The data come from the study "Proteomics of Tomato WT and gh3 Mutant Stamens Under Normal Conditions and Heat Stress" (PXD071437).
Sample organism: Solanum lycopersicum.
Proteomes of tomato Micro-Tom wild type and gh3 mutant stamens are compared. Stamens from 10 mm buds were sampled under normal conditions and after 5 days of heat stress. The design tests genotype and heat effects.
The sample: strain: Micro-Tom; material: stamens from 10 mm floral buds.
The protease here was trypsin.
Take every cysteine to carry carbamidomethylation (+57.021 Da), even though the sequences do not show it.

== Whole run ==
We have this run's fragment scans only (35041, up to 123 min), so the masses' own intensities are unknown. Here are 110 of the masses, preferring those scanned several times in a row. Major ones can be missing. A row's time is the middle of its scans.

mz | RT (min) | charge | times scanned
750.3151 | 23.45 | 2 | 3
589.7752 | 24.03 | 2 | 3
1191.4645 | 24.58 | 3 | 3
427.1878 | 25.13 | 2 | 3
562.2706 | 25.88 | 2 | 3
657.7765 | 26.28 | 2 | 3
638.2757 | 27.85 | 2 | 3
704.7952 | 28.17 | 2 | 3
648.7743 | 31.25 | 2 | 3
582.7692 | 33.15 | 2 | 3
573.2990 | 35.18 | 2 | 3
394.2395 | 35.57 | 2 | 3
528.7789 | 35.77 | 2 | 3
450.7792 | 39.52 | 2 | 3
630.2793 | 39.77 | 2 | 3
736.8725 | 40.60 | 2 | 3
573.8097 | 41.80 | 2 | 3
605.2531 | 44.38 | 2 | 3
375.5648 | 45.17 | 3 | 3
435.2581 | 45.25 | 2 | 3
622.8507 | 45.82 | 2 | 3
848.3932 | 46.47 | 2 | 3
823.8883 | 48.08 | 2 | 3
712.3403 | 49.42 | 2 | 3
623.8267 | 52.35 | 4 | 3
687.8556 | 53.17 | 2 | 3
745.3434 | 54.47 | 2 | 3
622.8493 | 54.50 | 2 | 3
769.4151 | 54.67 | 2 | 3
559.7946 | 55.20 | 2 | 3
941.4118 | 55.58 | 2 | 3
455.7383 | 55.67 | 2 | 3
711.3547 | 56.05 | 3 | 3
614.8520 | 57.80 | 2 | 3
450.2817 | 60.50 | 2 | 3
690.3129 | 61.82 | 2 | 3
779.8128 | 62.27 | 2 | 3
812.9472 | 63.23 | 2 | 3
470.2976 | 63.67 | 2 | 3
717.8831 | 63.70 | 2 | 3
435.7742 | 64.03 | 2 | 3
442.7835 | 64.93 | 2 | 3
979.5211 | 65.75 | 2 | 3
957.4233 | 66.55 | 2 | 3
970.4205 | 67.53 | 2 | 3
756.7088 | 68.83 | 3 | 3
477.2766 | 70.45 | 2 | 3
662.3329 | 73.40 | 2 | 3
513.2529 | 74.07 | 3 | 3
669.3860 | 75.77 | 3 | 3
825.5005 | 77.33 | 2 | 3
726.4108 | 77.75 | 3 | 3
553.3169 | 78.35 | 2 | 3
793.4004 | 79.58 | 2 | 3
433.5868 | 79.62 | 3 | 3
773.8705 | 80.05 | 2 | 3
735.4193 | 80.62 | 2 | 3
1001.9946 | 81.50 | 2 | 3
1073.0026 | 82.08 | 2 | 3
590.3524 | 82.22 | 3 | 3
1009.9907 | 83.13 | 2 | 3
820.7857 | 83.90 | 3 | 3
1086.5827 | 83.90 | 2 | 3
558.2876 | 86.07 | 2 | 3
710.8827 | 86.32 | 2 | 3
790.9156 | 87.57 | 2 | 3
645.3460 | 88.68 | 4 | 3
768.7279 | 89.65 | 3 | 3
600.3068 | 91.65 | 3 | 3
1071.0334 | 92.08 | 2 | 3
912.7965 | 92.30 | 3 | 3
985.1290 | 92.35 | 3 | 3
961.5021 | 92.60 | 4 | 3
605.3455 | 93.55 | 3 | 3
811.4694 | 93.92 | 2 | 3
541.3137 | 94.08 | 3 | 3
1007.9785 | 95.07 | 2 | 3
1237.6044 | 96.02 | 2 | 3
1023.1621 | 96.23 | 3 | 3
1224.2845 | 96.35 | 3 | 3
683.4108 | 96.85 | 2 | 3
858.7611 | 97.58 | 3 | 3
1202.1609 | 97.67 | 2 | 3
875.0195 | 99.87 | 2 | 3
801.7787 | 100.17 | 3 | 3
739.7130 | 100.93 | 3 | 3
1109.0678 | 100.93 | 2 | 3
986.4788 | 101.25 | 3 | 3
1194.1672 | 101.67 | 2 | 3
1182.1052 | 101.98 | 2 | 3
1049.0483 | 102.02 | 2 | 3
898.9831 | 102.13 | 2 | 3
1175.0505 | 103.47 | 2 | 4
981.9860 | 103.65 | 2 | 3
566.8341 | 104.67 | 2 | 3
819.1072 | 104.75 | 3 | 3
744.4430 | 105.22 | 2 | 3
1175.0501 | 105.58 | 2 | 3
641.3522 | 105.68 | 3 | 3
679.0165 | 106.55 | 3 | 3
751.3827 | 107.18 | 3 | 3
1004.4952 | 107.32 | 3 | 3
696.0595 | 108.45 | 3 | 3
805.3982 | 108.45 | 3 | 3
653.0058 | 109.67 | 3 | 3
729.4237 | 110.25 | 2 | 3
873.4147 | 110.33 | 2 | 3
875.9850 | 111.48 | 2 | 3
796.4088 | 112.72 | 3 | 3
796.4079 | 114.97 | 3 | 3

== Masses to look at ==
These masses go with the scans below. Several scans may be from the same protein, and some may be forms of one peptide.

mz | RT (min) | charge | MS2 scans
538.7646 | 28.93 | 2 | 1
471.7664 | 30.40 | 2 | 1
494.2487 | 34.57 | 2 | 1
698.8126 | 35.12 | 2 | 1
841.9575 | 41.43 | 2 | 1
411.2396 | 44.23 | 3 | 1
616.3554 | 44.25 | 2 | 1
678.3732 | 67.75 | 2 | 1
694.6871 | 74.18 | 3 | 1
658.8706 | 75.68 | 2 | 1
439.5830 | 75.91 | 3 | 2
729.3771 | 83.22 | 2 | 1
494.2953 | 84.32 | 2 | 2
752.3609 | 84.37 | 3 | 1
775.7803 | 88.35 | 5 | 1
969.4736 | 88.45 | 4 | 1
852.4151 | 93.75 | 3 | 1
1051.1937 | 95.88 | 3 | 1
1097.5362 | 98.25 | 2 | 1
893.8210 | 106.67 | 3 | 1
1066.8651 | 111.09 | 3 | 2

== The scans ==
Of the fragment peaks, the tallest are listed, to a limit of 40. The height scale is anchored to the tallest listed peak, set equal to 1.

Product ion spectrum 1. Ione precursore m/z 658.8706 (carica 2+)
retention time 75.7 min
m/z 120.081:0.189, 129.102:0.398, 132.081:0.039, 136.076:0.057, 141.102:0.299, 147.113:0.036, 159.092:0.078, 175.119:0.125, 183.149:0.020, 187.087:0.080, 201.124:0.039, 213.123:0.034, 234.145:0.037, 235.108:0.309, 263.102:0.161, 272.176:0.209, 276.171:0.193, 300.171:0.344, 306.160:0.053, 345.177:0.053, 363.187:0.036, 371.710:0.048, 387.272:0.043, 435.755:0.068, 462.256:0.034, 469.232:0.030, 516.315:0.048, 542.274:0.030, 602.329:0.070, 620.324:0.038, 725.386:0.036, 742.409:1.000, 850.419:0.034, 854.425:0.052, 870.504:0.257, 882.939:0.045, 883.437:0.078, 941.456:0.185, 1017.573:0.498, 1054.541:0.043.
Identified fragments: y1 +R (175.119), y3 +LV (387.272), y4 +E (516.315), y6 +PE (742.409), y6(2+) (371.710), y7 +K (870.504), y7(2+) (435.755), y8 +F (1017.573), y9(2+) +W (602.329), b2 +LW (300.171), y6-NH3 (725.386), a2 (272.176), internal-FK (276.171), internal-PEEL (469.232), immonium F (120.081), immonium W (159.092)
ID: LWFKPEELVR [99%]
From: Nucleoside diphosphate kinase (A0A3Q7HI94)

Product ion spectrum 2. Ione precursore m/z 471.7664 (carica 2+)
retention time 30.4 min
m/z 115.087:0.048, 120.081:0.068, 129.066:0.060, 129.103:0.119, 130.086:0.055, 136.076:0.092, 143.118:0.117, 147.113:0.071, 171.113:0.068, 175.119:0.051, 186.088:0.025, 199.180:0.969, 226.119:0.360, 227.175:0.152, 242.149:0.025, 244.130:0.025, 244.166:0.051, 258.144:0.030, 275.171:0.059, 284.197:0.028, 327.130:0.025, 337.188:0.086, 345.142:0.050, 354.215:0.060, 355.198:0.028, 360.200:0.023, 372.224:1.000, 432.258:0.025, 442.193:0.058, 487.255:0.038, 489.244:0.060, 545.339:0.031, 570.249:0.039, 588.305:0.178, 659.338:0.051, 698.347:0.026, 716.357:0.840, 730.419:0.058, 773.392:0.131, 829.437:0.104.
Identified fragments: y1 +K (147.113), y2 +Q (275.171), y3 +P (372.224), y4 +D (487.255), y4(2+) (244.130), y5 +T (588.305), y6 +A (659.338), y7 +G (716.357), y8 +I (829.437), b2 +LI (227.175), b3 +G (284.197), y1-H2O (129.103), y1-NH3 (130.086), y2-NH3 (258.144), y3-H2O (354.215), y3-NH3 (355.198), y7-H2O (698.347), a2 (199.180), internal-GA (129.066), internal-IG-CO (143.118), internal-IG (171.113), internal-PQ (226.119), internal-IGA (242.149), internal-GATD (345.142), internal-TDPQ (442.193)
ID: LIGATDPQK [99%]
From: Nucleoside diphosphate kinase (A0A3Q7HI94)

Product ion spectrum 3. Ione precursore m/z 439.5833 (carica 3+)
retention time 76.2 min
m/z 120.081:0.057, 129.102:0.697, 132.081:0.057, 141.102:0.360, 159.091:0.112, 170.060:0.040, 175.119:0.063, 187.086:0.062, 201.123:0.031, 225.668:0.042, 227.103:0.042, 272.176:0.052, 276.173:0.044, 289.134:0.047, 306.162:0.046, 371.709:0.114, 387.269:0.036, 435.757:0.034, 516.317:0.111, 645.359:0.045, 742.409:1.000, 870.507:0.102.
The same neutral mass as scan 1, at another charge. Recurring here: scan 1's y1, y3, y4, y6, y6(2+), y7 and y7(2+).
Identified fragments: y1 +R (175.119), y3 +LV (387.269), y4 +E (516.317), y5 +E (645.359), y6 +P (742.409), y6(2+) (371.709), y7 +K (870.507), y7(2+) (435.757), a2 (272.176), internal-PE (227.103), internal-FK (276.173), immonium F (120.081), immonium W (159.091)
ID: LWFKPEELVR [99%]
From: Nucleoside diphosphate kinase (A0A3Q7HI94)

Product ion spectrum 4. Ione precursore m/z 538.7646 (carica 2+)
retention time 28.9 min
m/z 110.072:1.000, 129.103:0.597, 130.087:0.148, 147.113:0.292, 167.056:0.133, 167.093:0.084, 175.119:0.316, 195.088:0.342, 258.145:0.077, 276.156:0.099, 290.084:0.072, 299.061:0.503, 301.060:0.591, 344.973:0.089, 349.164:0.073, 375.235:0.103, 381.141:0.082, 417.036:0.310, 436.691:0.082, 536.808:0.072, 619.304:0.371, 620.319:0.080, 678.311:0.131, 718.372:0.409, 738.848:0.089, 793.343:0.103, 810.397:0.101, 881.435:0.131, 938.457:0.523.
Identified fragments: no assignments
ID: unidentified

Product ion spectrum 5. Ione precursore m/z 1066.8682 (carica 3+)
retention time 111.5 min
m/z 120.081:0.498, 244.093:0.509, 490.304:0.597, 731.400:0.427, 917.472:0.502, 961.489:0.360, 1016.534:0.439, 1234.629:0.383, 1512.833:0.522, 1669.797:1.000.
Identified fragments: y7 (731.400), y8 +W (917.472), y9 +V (1016.534), y11 +AM[+15.9949] (1234.629), b8 (961.489), b15 (1669.797), internal-GEG (244.093), immonium F (120.081)
ID: ERPFFNGLCGFLSSGPVVAM[+15.9949]VWEGEGVIK [60%]
From: Nucleoside diphosphate kinase (A0A3Q7HI94), if the peptide is right

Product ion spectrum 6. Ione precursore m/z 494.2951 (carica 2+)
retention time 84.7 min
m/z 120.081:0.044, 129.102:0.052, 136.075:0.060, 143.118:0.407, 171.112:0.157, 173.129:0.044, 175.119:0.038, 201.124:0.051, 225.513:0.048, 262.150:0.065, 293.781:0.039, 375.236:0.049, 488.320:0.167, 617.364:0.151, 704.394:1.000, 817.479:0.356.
Identified fragments: y1 +R (175.119), y2 +S (262.150), y3 +L (375.236), y4 +I (488.320), y5 +E (617.364), y6 +S (704.394), y7 +I (817.479), b2 +GL (171.112), a2 (143.118), internal-IS-CO (173.129), internal-IS (201.124)
ID: GLISEILSR [99%]
From: Nucleoside diphosphate kinase (A0A3Q7HI94)

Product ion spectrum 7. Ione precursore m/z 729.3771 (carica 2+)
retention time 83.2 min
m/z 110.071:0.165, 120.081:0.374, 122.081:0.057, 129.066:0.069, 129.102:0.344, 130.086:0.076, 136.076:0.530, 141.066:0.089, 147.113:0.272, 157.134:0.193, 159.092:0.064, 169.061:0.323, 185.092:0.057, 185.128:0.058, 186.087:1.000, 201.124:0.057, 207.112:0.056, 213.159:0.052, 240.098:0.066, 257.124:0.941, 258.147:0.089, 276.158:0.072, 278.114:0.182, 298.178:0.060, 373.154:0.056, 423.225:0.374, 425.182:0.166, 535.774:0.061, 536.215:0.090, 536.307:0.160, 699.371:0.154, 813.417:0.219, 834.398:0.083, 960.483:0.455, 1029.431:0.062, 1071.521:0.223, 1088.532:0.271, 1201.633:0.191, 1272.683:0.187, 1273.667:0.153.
Identified fragments: y1 +K (147.113), y2 +E (276.158), y3 +F (423.225), y4 +L (536.307), y5 +Y (699.371), y6 +N (813.417), y7 +F (960.483), y8 +Q (1088.532), y9 +L (1201.633), b2 +GQ (186.087), b3 +A (257.124), y1-H2O (129.102), y1-NH3 (130.086), y2-H2O (258.147), y8-NH3 (1071.521), y8-H2O(2+) (535.774), b2-NH3 (169.061), b3-NH3 (240.098), internal-AL-CO (157.134), internal-AL (185.128), internal-NY (278.114), internal-FNY (425.182), immonium F (120.081), immonium Y (136.076)
ID: GQALQFNYLFEK [99%]
From: Nudix hydrolase domain-containing protein (A0A3Q7HQL1)

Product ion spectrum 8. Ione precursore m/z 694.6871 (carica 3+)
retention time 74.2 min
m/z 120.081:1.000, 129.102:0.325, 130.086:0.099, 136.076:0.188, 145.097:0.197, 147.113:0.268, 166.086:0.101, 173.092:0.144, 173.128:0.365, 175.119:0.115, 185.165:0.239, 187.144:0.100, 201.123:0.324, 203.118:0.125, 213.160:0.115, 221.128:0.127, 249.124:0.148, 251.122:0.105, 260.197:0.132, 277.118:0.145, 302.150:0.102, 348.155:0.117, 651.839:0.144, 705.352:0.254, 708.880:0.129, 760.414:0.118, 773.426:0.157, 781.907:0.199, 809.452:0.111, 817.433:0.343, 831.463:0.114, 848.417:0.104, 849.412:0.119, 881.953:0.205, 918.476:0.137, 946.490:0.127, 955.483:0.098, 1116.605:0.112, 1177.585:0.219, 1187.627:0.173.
Identified fragments: y1 +K (147.113), y2 +L (260.197), y7 (760.414), y12(2+) (651.839), y14(2+) +FI (781.907), y15(2+) +A (817.433), y16(2+) +E (881.953), y17(2+) +F (955.483), b2 +AT (173.092), y1-H2O (129.102), y1-NH3 (130.086), y17-H2O(2+) (946.490), b3-H2O (302.150), b9-H2O (918.476), a2 (145.097), internal-TF-CO (221.128), internal-TF (249.124), internal-FE (277.118), internal-FEA (348.155), immonium F (120.081)
ID: ATFEAFIGVRDDEATAQLK [90%]
From: Nudix hydrolase domain-containing protein (A0A3Q7HQL1)

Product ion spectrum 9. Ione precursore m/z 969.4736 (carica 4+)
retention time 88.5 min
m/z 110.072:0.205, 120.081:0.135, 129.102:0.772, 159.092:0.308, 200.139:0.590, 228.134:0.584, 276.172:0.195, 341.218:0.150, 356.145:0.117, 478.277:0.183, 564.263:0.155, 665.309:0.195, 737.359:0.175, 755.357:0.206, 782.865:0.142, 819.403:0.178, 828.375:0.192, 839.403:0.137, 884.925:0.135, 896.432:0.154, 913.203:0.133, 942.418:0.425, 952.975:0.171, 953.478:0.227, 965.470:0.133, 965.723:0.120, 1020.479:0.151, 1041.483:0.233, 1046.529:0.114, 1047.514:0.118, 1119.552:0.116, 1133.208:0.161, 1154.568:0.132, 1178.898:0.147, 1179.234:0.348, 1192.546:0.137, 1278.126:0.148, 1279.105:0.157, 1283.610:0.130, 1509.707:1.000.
Identified fragments: y5 (564.263), y6 +T (665.309), y7 +Y (828.375), y8 +N (942.418), y9 +V (1041.483), y10 +L (1154.568), y11 +E (1283.610), y13 +PE (1509.707), y13(2+) (755.357), y14(2+) +K (819.403), y21(2+) (1278.126), y30(3+) (1133.208), y31(3+) +H (1178.898), b2 +NI (228.134), b3 +I (341.218), b4 +H (478.277), b7 +GSD (737.359), b10 +GPE (1020.479), b15(2+) (782.865), b16(2+) +I (839.403), b17(2+) +N (896.432), b18(2+) +L (952.975), b20(2+) +WF (1119.552), y1-H2O (129.102), a2 (200.139), internal-FK (276.172), internal-PEE (356.145), immonium H (110.072), immonium F (120.081), immonium W (159.092), b18(2+) M+1 (953.478), y31(3+) M+1 (1179.234)
ID: NIIHGSDGPETAKDEINLWFKPEELVNYTSNSEK [99%]
From: a variant or close relative of Nucleoside diphosphate kinase (A0A3Q7HI94)

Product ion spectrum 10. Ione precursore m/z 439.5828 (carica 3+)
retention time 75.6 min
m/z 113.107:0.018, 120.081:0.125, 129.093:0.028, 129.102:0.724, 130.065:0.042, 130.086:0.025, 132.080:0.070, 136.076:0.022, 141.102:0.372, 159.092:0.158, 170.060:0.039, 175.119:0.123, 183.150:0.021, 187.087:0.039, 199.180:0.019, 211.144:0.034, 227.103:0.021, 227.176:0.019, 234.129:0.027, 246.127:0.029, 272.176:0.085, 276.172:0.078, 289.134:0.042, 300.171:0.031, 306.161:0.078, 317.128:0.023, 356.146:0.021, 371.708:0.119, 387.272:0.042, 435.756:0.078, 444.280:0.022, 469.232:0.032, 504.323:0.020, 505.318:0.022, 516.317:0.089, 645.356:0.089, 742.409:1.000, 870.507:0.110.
The same neutral mass as scan 1, at another charge and at about the same time. Recurring here: scan 1's b2, y1, y3, y4, y6, y6(2+), y7 and y7(2+).
Identified fragments: y1 +R (175.119), y3 +LV (387.272), y4 +E (516.317), y5 +E (645.356), y6 +P (742.409), y6(2+) (371.708), y7 +K (870.507), y7(2+) (435.756), b2 +LW (300.171), a2 (272.176), internal-PE (227.103), internal-FK (276.172), internal-PEE (356.146), internal-PEEL (469.232), immonium F (120.081), immonium W (159.092)
ID: LWFKPEELVR [98%]
From: Nucleoside diphosphate kinase (A0A3Q7HI94)

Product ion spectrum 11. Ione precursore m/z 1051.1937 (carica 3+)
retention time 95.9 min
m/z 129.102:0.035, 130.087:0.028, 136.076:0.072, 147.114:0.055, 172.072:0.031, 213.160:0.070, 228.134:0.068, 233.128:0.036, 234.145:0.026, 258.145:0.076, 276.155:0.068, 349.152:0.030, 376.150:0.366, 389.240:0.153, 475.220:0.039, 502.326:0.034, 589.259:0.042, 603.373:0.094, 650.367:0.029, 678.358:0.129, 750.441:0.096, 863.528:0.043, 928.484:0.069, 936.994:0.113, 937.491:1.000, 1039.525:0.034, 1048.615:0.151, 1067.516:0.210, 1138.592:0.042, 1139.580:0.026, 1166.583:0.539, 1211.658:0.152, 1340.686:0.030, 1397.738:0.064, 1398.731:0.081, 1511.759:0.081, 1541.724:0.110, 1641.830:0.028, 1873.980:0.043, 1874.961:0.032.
Identified fragments: y1 +K (147.114), y2 +E (276.155), y3 +I (389.240), y4 +I (502.326), y5 +T (603.373), y6 +F (750.441), y7 +L (863.528), y9 +GQ (1048.615), y10 +Y (1211.658), y11 +E (1340.686), y12 +G (1397.738), y13 +N (1511.759), b2 +VL (213.160), b6 (678.358), b9 +PEY (1067.516), b10 +V (1166.583), b13 +PYD (1541.724), y1-H2O (129.102), y1-NH3 (130.087), y2-H2O (258.145), a6 (650.367), a9 (1039.525), a10 (1138.592), internal-NG (172.072), internal-YGQ (349.152), internal-PYD (376.150), internal-VPYD (475.220), internal-PYDVN (589.259), immonium Y (136.076), y12 M+1 (1398.731)
ID: VLAQEHPEYVPYDVNGEYGQLFTIIEK [99%]
From: Nudix hydrolase domain-containing protein (A0A3Q7HQL1)

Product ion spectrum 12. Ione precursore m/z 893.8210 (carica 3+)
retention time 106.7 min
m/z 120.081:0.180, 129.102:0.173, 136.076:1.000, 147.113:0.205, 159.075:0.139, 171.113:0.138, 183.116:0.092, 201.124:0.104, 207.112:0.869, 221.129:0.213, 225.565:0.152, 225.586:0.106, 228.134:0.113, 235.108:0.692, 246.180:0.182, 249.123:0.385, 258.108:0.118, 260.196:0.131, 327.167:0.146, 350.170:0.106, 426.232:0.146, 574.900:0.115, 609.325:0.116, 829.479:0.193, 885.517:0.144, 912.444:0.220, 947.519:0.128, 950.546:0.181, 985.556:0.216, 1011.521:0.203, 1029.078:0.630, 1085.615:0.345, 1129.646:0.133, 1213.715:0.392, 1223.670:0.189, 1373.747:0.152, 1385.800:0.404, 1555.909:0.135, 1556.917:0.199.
Identified fragments: y1 +K (147.113), y2 +V (246.180), y11 (1213.715), y13 +TA (1385.800), y15 +GL (1555.909), y17(2+) +LT (885.517), y19(2+) +AE (985.556), y20(2+) +S (1029.078), y21(2+) +L (1085.615), b2 +YA (235.108), y1-H2O (129.102), a2 (207.112), internal-AS (159.075), internal-GL (171.113), internal-SL (201.124), internal-LN (228.134), internal-AAD (258.108), immonium Y (136.076), y15 M+1 (1556.917)
ID: YASTSLSAELTGLTAADKEALNLLVK [90%]
From: Nudix hydrolase domain-containing protein (A0A3Q7HQL1)

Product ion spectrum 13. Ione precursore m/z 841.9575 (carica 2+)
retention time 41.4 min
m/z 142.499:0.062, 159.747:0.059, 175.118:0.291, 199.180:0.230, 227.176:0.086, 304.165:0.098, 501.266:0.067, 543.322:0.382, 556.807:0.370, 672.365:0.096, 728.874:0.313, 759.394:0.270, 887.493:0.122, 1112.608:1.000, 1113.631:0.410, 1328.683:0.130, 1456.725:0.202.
Relative to scan 2, the neutral mass is about 740.38 Da heavier. Recurring here: scan 2's b2. Shifted by that mass: that scan's y1 to 887.493 (y8 here), y3 to 1112.608 (y10 here), y5 to 1328.683 (y12 here), y7 to 1456.725 (y14 here).
Identified fragments: y1 +R (175.118), y5 (543.322), y6 +E (672.365), y7 +S (759.394), y8 +K (887.493), y10 +PQ (1112.608), y10(2+) (556.807), y12 +TD (1328.683), y14 +GA (1456.725), y14(2+) (728.874), b2 +LI (227.176), a2 (199.180)
ID: LIGATDPQKSEPGTIR [99%]
From: Nucleoside diphosphate kinase (A0A3Q7HI94)

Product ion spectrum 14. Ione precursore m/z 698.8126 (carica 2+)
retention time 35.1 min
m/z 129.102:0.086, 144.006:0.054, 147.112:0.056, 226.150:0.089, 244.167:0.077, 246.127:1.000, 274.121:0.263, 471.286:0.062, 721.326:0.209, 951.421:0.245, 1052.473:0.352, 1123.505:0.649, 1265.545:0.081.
Identified fragments: y6 (721.326), y8 +TE (951.421), y9 +T (1052.473), y10 +A (1123.505), b2 +CI (274.121), a2 (246.127)
ID: CIATTETCEVGR [90%]
From: Lysosomal Pro-X carboxypeptidase (A0A3Q7H2H9)

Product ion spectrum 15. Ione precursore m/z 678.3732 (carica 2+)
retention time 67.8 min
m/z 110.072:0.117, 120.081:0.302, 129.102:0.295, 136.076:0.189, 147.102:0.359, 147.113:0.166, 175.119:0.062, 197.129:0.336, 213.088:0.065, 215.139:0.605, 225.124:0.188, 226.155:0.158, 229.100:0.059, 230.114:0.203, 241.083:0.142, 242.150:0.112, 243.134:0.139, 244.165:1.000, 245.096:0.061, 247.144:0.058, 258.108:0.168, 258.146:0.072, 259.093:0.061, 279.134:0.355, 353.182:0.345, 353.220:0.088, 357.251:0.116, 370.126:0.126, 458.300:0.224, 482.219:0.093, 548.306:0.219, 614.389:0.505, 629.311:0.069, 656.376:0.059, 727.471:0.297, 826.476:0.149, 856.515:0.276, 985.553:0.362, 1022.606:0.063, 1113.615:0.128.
Identified fragments: y1 +K (147.113), y2 +P (244.165), y3 +L (357.251), y4 +T (458.300), y6 +GV (614.389), y7 +L (727.471), y8 +E (856.515), y9 +E (985.553), y10 +Q (1113.615), b2 +EL (243.134), y1-H2O (129.102), y2-H2O (226.155), y10-H2O(2+) (548.306), b2-H2O (225.124), b3-H2O (353.182), b4-H2O (482.219), a2 (215.139), internal-QE-CO (230.114), internal-EE-H2O (241.083), internal-LQ (242.150), internal-QE (258.108), internal-GVT (258.146), internal-EE (259.093)
ID: ELQEELGVTLPK [99%]
From: Nudix hydrolase domain-containing protein (A0A3Q7HQL1)

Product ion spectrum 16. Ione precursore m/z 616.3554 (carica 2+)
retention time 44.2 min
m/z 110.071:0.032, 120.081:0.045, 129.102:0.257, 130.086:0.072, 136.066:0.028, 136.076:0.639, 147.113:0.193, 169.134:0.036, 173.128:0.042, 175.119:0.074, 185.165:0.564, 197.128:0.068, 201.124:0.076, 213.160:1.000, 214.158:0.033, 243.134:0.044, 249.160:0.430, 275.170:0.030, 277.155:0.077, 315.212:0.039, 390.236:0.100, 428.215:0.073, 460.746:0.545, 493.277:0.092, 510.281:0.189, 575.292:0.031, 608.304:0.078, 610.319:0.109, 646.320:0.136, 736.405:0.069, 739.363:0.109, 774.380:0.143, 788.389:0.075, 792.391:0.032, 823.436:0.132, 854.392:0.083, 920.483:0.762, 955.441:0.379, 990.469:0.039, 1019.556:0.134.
Identified fragments: y1 +K (147.113), y2 +Q (275.170), y4 +FA (493.277), y5 +D (608.304), y6 +K (736.405), y7 +S (823.436), y8 +P (920.483), y8(2+) (460.746), y9 +V (1019.556), y9(2+) (510.281), b2 +IV (213.160), y1-H2O (129.102), y1-NH3 (130.086), a2 (185.165), internal-VP-CO (169.134), internal-VP (197.128), internal-PSKD (428.215), internal-PSKDFA (646.320), immonium F (120.081)
ID: IVVPSKDFAQK [99%]
From: Nucleoside diphosphate kinase (A0A3Q7HI94)

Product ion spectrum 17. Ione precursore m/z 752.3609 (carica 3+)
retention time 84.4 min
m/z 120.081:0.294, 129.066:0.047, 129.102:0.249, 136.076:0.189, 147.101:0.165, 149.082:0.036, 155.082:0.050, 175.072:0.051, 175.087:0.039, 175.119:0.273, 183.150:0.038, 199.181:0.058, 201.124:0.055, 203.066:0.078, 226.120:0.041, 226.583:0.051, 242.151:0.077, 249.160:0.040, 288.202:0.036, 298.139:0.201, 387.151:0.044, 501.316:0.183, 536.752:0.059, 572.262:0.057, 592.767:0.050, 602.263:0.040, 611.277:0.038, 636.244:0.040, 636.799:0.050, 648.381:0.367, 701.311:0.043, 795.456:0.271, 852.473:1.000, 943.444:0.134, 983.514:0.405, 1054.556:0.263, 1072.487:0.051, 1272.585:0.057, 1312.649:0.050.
Identified fragments: y1 +R (175.119), y2 +I (288.202), y4 +NV (501.316), y5 +F (648.381), y6 +F (795.456), y7 +G (852.473), y8 +M (983.514), y9 +A (1054.556), y11 +EE (1312.649), b2 +DS (203.066), b5 +LQQ (572.262), b8 +DKQ (943.444), b9 +E (1072.487), b9(2+) (536.752), b11 +EA (1272.585), b11(2+) (636.799), b3-H2O (298.139), b10-NH3(2+) (592.767), a2 (175.072), internal-SL (201.124), internal-LQ (242.151), internal-QEE (387.151), immonium F (120.081)
ID: DSLQQDKQEEAMGFFNVIR [99%]
From: Nudix hydrolase domain-containing protein (A0A3Q7HQL1)

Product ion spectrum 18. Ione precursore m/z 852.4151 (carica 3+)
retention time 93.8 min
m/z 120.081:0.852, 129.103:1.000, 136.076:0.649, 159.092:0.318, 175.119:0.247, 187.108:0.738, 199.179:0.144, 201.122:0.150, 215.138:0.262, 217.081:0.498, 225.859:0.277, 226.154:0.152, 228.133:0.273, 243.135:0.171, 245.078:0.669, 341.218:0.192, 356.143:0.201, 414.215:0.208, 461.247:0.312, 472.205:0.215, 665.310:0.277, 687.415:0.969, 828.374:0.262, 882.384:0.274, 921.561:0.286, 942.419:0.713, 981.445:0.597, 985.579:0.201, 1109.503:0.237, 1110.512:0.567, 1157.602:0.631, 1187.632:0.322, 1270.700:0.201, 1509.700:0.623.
Against scan 9, the neutral mass is about 1319.64 Da lighter. The peaks in common include scan 9's y6, y7, y8 and y13.
Identified fragments: y6 (665.310), y7 +Y (828.374), y8 +N (942.419), y13 (1509.700), b2 +DE (245.078), b4 +IN (472.205), y1-H2O (129.103), a2 (217.081), internal-INL (341.218), internal-PEE (356.143), internal-NLW (414.215), immonium F (120.081), immonium Y (136.076), immonium W (159.092)
ID: DEINLWFKPEELVNYTSNSEK [90%]
From: a variant or close relative of Nucleoside diphosphate kinase (A0A3Q7HI94)

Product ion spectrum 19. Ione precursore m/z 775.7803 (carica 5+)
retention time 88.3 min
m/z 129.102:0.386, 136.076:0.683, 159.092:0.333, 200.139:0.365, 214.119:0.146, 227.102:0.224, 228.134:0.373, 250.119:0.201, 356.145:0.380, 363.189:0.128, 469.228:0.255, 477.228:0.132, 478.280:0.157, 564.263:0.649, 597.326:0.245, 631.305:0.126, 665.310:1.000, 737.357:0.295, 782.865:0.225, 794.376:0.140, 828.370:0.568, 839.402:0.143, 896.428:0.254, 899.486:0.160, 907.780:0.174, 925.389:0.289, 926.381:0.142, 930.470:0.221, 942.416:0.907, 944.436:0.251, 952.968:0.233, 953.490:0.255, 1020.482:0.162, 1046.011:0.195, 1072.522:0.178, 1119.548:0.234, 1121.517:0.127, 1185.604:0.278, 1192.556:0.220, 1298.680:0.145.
The same neutral mass as scan 9, at another charge and at about the same time. The peaks in common include that scan's b16(2+), b17(2+), b18(2+), b20(2+), y5, y6, y7 and y8.
Identified fragments: y3 +SEK (363.189), y4 +N (477.228), y5 +S (564.263), y6 +T (665.310), y7 +Y (828.370), y8 +N (942.416), b2 +NI (228.134), b4 +IH (478.280), b7 +GSD (737.357), b8 +G (794.376), b10 +PE (1020.482), b11 +T (1121.517), b12 +A (1192.556), b15(2+) +KDE (782.865), b16(2+) +I (839.402), b17(2+) +N (896.428), b18(2+) +L (952.968), b19(2+) +W (1046.011), b20(2+) +F (1119.548), b24(3+) (907.780), y1-H2O (129.102), y8-NH3 (925.389), a2 (200.139), internal-VN (214.119), internal-PE (227.102), internal-PEE (356.145), internal-PEEL (469.228), immonium Y (136.076), immonium W (159.092)
ID: NIIHGSDGPETAKDEINLWFKPEELVNYTSNSEK [99%]
From: a variant or close relative of Nucleoside diphosphate kinase (A0A3Q7HI94)

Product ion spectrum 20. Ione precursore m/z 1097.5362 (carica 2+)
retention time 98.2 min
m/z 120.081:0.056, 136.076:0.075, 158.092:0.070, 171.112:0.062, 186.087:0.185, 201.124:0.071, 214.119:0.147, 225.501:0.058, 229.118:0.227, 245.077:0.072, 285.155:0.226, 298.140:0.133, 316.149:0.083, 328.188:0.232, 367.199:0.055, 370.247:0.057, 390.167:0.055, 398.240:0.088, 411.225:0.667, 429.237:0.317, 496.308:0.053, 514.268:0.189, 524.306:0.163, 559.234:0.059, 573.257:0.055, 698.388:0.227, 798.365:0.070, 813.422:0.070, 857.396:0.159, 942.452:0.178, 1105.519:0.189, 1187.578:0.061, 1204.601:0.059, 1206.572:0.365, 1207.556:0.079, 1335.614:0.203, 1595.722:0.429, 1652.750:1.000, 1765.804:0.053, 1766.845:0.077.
Identified fragments: y3 +GYK (367.199), y4 +F (514.268), y6 +AL (698.388), y7 +D (813.422), y8 +E (942.452), y9 +Y (1105.519), y10 +T (1206.572), y11 +E (1335.614), y13 +PY (1595.722), y13(2+) (798.365), y14 +G (1652.750), b2 +LD (229.118), b3 +V (328.188), b4 +T (429.237), b4-H2O (411.225), b5-H2O (524.306), a2 (201.124), internal-IG (171.112), internal-ED (245.077), internal-DVT-H2O (298.140), internal-DVT (316.149), internal-PYE (390.167), immonium F (120.081), immonium Y (136.076)
ID: LDVTIGPYETYEDALFGYK [99%]
From: Nudix hydrolase domain-containing protein (A0A3Q7HQL1)

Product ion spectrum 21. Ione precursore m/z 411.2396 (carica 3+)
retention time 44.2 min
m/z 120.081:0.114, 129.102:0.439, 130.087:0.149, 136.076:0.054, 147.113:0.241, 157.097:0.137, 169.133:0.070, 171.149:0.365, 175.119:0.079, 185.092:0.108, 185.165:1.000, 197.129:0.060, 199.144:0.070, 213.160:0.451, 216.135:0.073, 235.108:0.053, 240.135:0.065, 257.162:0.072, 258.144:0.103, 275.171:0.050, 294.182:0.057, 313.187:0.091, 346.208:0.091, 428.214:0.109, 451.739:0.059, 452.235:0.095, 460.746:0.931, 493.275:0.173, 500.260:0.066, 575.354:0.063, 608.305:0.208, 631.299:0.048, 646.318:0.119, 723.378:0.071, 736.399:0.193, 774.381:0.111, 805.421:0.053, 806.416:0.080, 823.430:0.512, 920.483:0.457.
The same neutral mass as scan 16, at another charge and at about the same time. The peaks in common include that scan's y1, y2, y4, y5, y6, y7, y8 and y8(2+).
Identified fragments: y1 +K (147.113), y2 +Q (275.171), y3 +A (346.208), y4 +F (493.275), y5 +D (608.305), y6 +K (736.399), y7 +S (823.430), y8 +P (920.483), y8(2+) (460.746), b2 +IV (213.160), y1-H2O (129.102), y1-NH3 (130.087), y2-H2O (257.162), y2-NH3 (258.144), y7-H2O (805.421), y8-H2O(2+) (451.739), y8-NH3(2+) (452.235), a2 (185.165), internal-PS-CO (157.097), internal-VP-CO (169.133), internal-VV-CO (171.149), internal-PS (185.092), internal-VP (197.129), internal-VV (199.144), internal-SK (216.135), internal-PSK (313.187), internal-PSKD (428.214), internal-PSKDFA (646.318), immonium F (120.081)
ID: IVVPSKDFAQK [99%]
From: Nucleoside diphosphate kinase (A0A3Q7HI94)

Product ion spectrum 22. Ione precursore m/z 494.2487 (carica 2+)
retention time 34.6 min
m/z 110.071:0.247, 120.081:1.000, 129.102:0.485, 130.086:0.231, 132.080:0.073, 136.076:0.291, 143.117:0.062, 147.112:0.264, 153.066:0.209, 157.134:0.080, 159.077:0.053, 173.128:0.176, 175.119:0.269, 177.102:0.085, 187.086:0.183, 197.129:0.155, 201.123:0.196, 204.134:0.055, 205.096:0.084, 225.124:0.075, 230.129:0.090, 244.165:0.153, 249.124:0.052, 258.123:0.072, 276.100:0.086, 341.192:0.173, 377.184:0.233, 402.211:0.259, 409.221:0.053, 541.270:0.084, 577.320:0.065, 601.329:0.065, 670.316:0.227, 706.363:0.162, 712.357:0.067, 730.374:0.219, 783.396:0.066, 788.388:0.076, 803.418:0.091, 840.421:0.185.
Identified fragments: y1 +K (147.112), y2 +G (204.134), y3 +H (341.192), y5 +EA (541.270), y6 +E (670.316), y7 +L (783.396), y8 +G (840.421), b2 +FG (205.096), y1-H2O (129.102), y1-NH3 (130.086), b2-H2O (187.086), a2 (177.102), immonium H (110.071), immonium F (120.081)
ID: FGLEEAHGK [99%]
From: Nudix hydrolase domain-containing protein (A0A3Q7HQL1)

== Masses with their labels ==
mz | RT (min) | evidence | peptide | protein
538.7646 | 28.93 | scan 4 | unknown | -
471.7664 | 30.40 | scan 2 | LIGATDPQK | Nucleoside diphosphate kinase (A0A3Q7HI94)
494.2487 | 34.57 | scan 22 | FGLEEAHGK | Nudix hydrolase domain-containing protein (A0A3Q7HQL1)
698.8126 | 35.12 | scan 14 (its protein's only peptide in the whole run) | CIATTETCEVGR | Lysosomal Pro-X carboxypeptidase (A0A3Q7H2H9) (rests on one peptide)
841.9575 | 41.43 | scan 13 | LIGATDPQKSEPGTIR | Nucleoside diphosphate kinase (A0A3Q7HI94)
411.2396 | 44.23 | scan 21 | IVVPSKDFAQK | Nucleoside diphosphate kinase (A0A3Q7HI94)
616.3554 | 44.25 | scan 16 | IVVPSKDFAQK | Nucleoside diphosphate kinase (A0A3Q7HI94)
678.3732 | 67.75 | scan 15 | ELQEELGVTLPK | Nudix hydrolase domain-containing protein (A0A3Q7HQL1)
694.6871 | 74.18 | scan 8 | ATFEAFIGVRDDEATAQLK | Nudix hydrolase domain-containing protein (A0A3Q7HQL1)
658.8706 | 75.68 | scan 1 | LWFKPEELVR | Nucleoside diphosphate kinase (A0A3Q7HI94)
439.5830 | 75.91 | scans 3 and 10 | LWFKPEELVR | Nucleoside diphosphate kinase (A0A3Q7HI94)
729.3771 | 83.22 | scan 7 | GQALQFNYLFEK | Nudix hydrolase domain-containing protein (A0A3Q7HQL1)
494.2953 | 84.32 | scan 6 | GLISEILSR | Nucleoside diphosphate kinase (A0A3Q7HI94)
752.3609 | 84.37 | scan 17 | DSLQQDKQEEAMGFFNVIR | Nudix hydrolase domain-containing protein (A0A3Q7HQL1)
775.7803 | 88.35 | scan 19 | NIIHGSDGPETAKDEINLWFKPEELVNYTSNSEK | a variant or close relative of Nucleoside diphosphate kinase (A0A3Q7HI94)
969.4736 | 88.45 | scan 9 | NIIHGSDGPETAKDEINLWFKPEELVNYTSNSEK | a variant or close relative of Nucleoside diphosphate kinase (A0A3Q7HI94)
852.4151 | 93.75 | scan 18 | DEINLWFKPEELVNYTSNSEK | a variant or close relative of Nucleoside diphosphate kinase (A0A3Q7HI94)
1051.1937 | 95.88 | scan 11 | VLAQEHPEYVPYDVNGEYGQLFTIIEK | Nudix hydrolase domain-containing protein (A0A3Q7HQL1)
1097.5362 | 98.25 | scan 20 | LDVTIGPYETYEDALFGYK | Nudix hydrolase domain-containing protein (A0A3Q7HQL1)
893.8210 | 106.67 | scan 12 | YASTSLSAELTGLTAADKEALNLLVK | Nudix hydrolase domain-containing protein (A0A3Q7HQL1)
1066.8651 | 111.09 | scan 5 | ERPFFNGLCGFLSSGPVVAM[+15.9949]VWEGEGVIK (uncertain) | Nucleoside diphosphate kinase (A0A3Q7HI94), if the peptide is right

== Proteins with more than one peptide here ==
- Scans 1, 2, 3, 6, 9, 10, 13, 16, 18, 19 and 21: 7 peptides of Nucleoside diphosphate kinase (A0A3Q7HI94) or of its close relatives. Scan 5 may belong here too.
- Scans 7, 8, 11, 12, 15, 17, 20 and 22: 8 peptides of Nudix hydrolase domain-containing protein (A0A3Q7HQL1). These scans cover residues 103-114, 176-202, 222-247, 350-368, 455-492 and 673-693 of its 779 residues.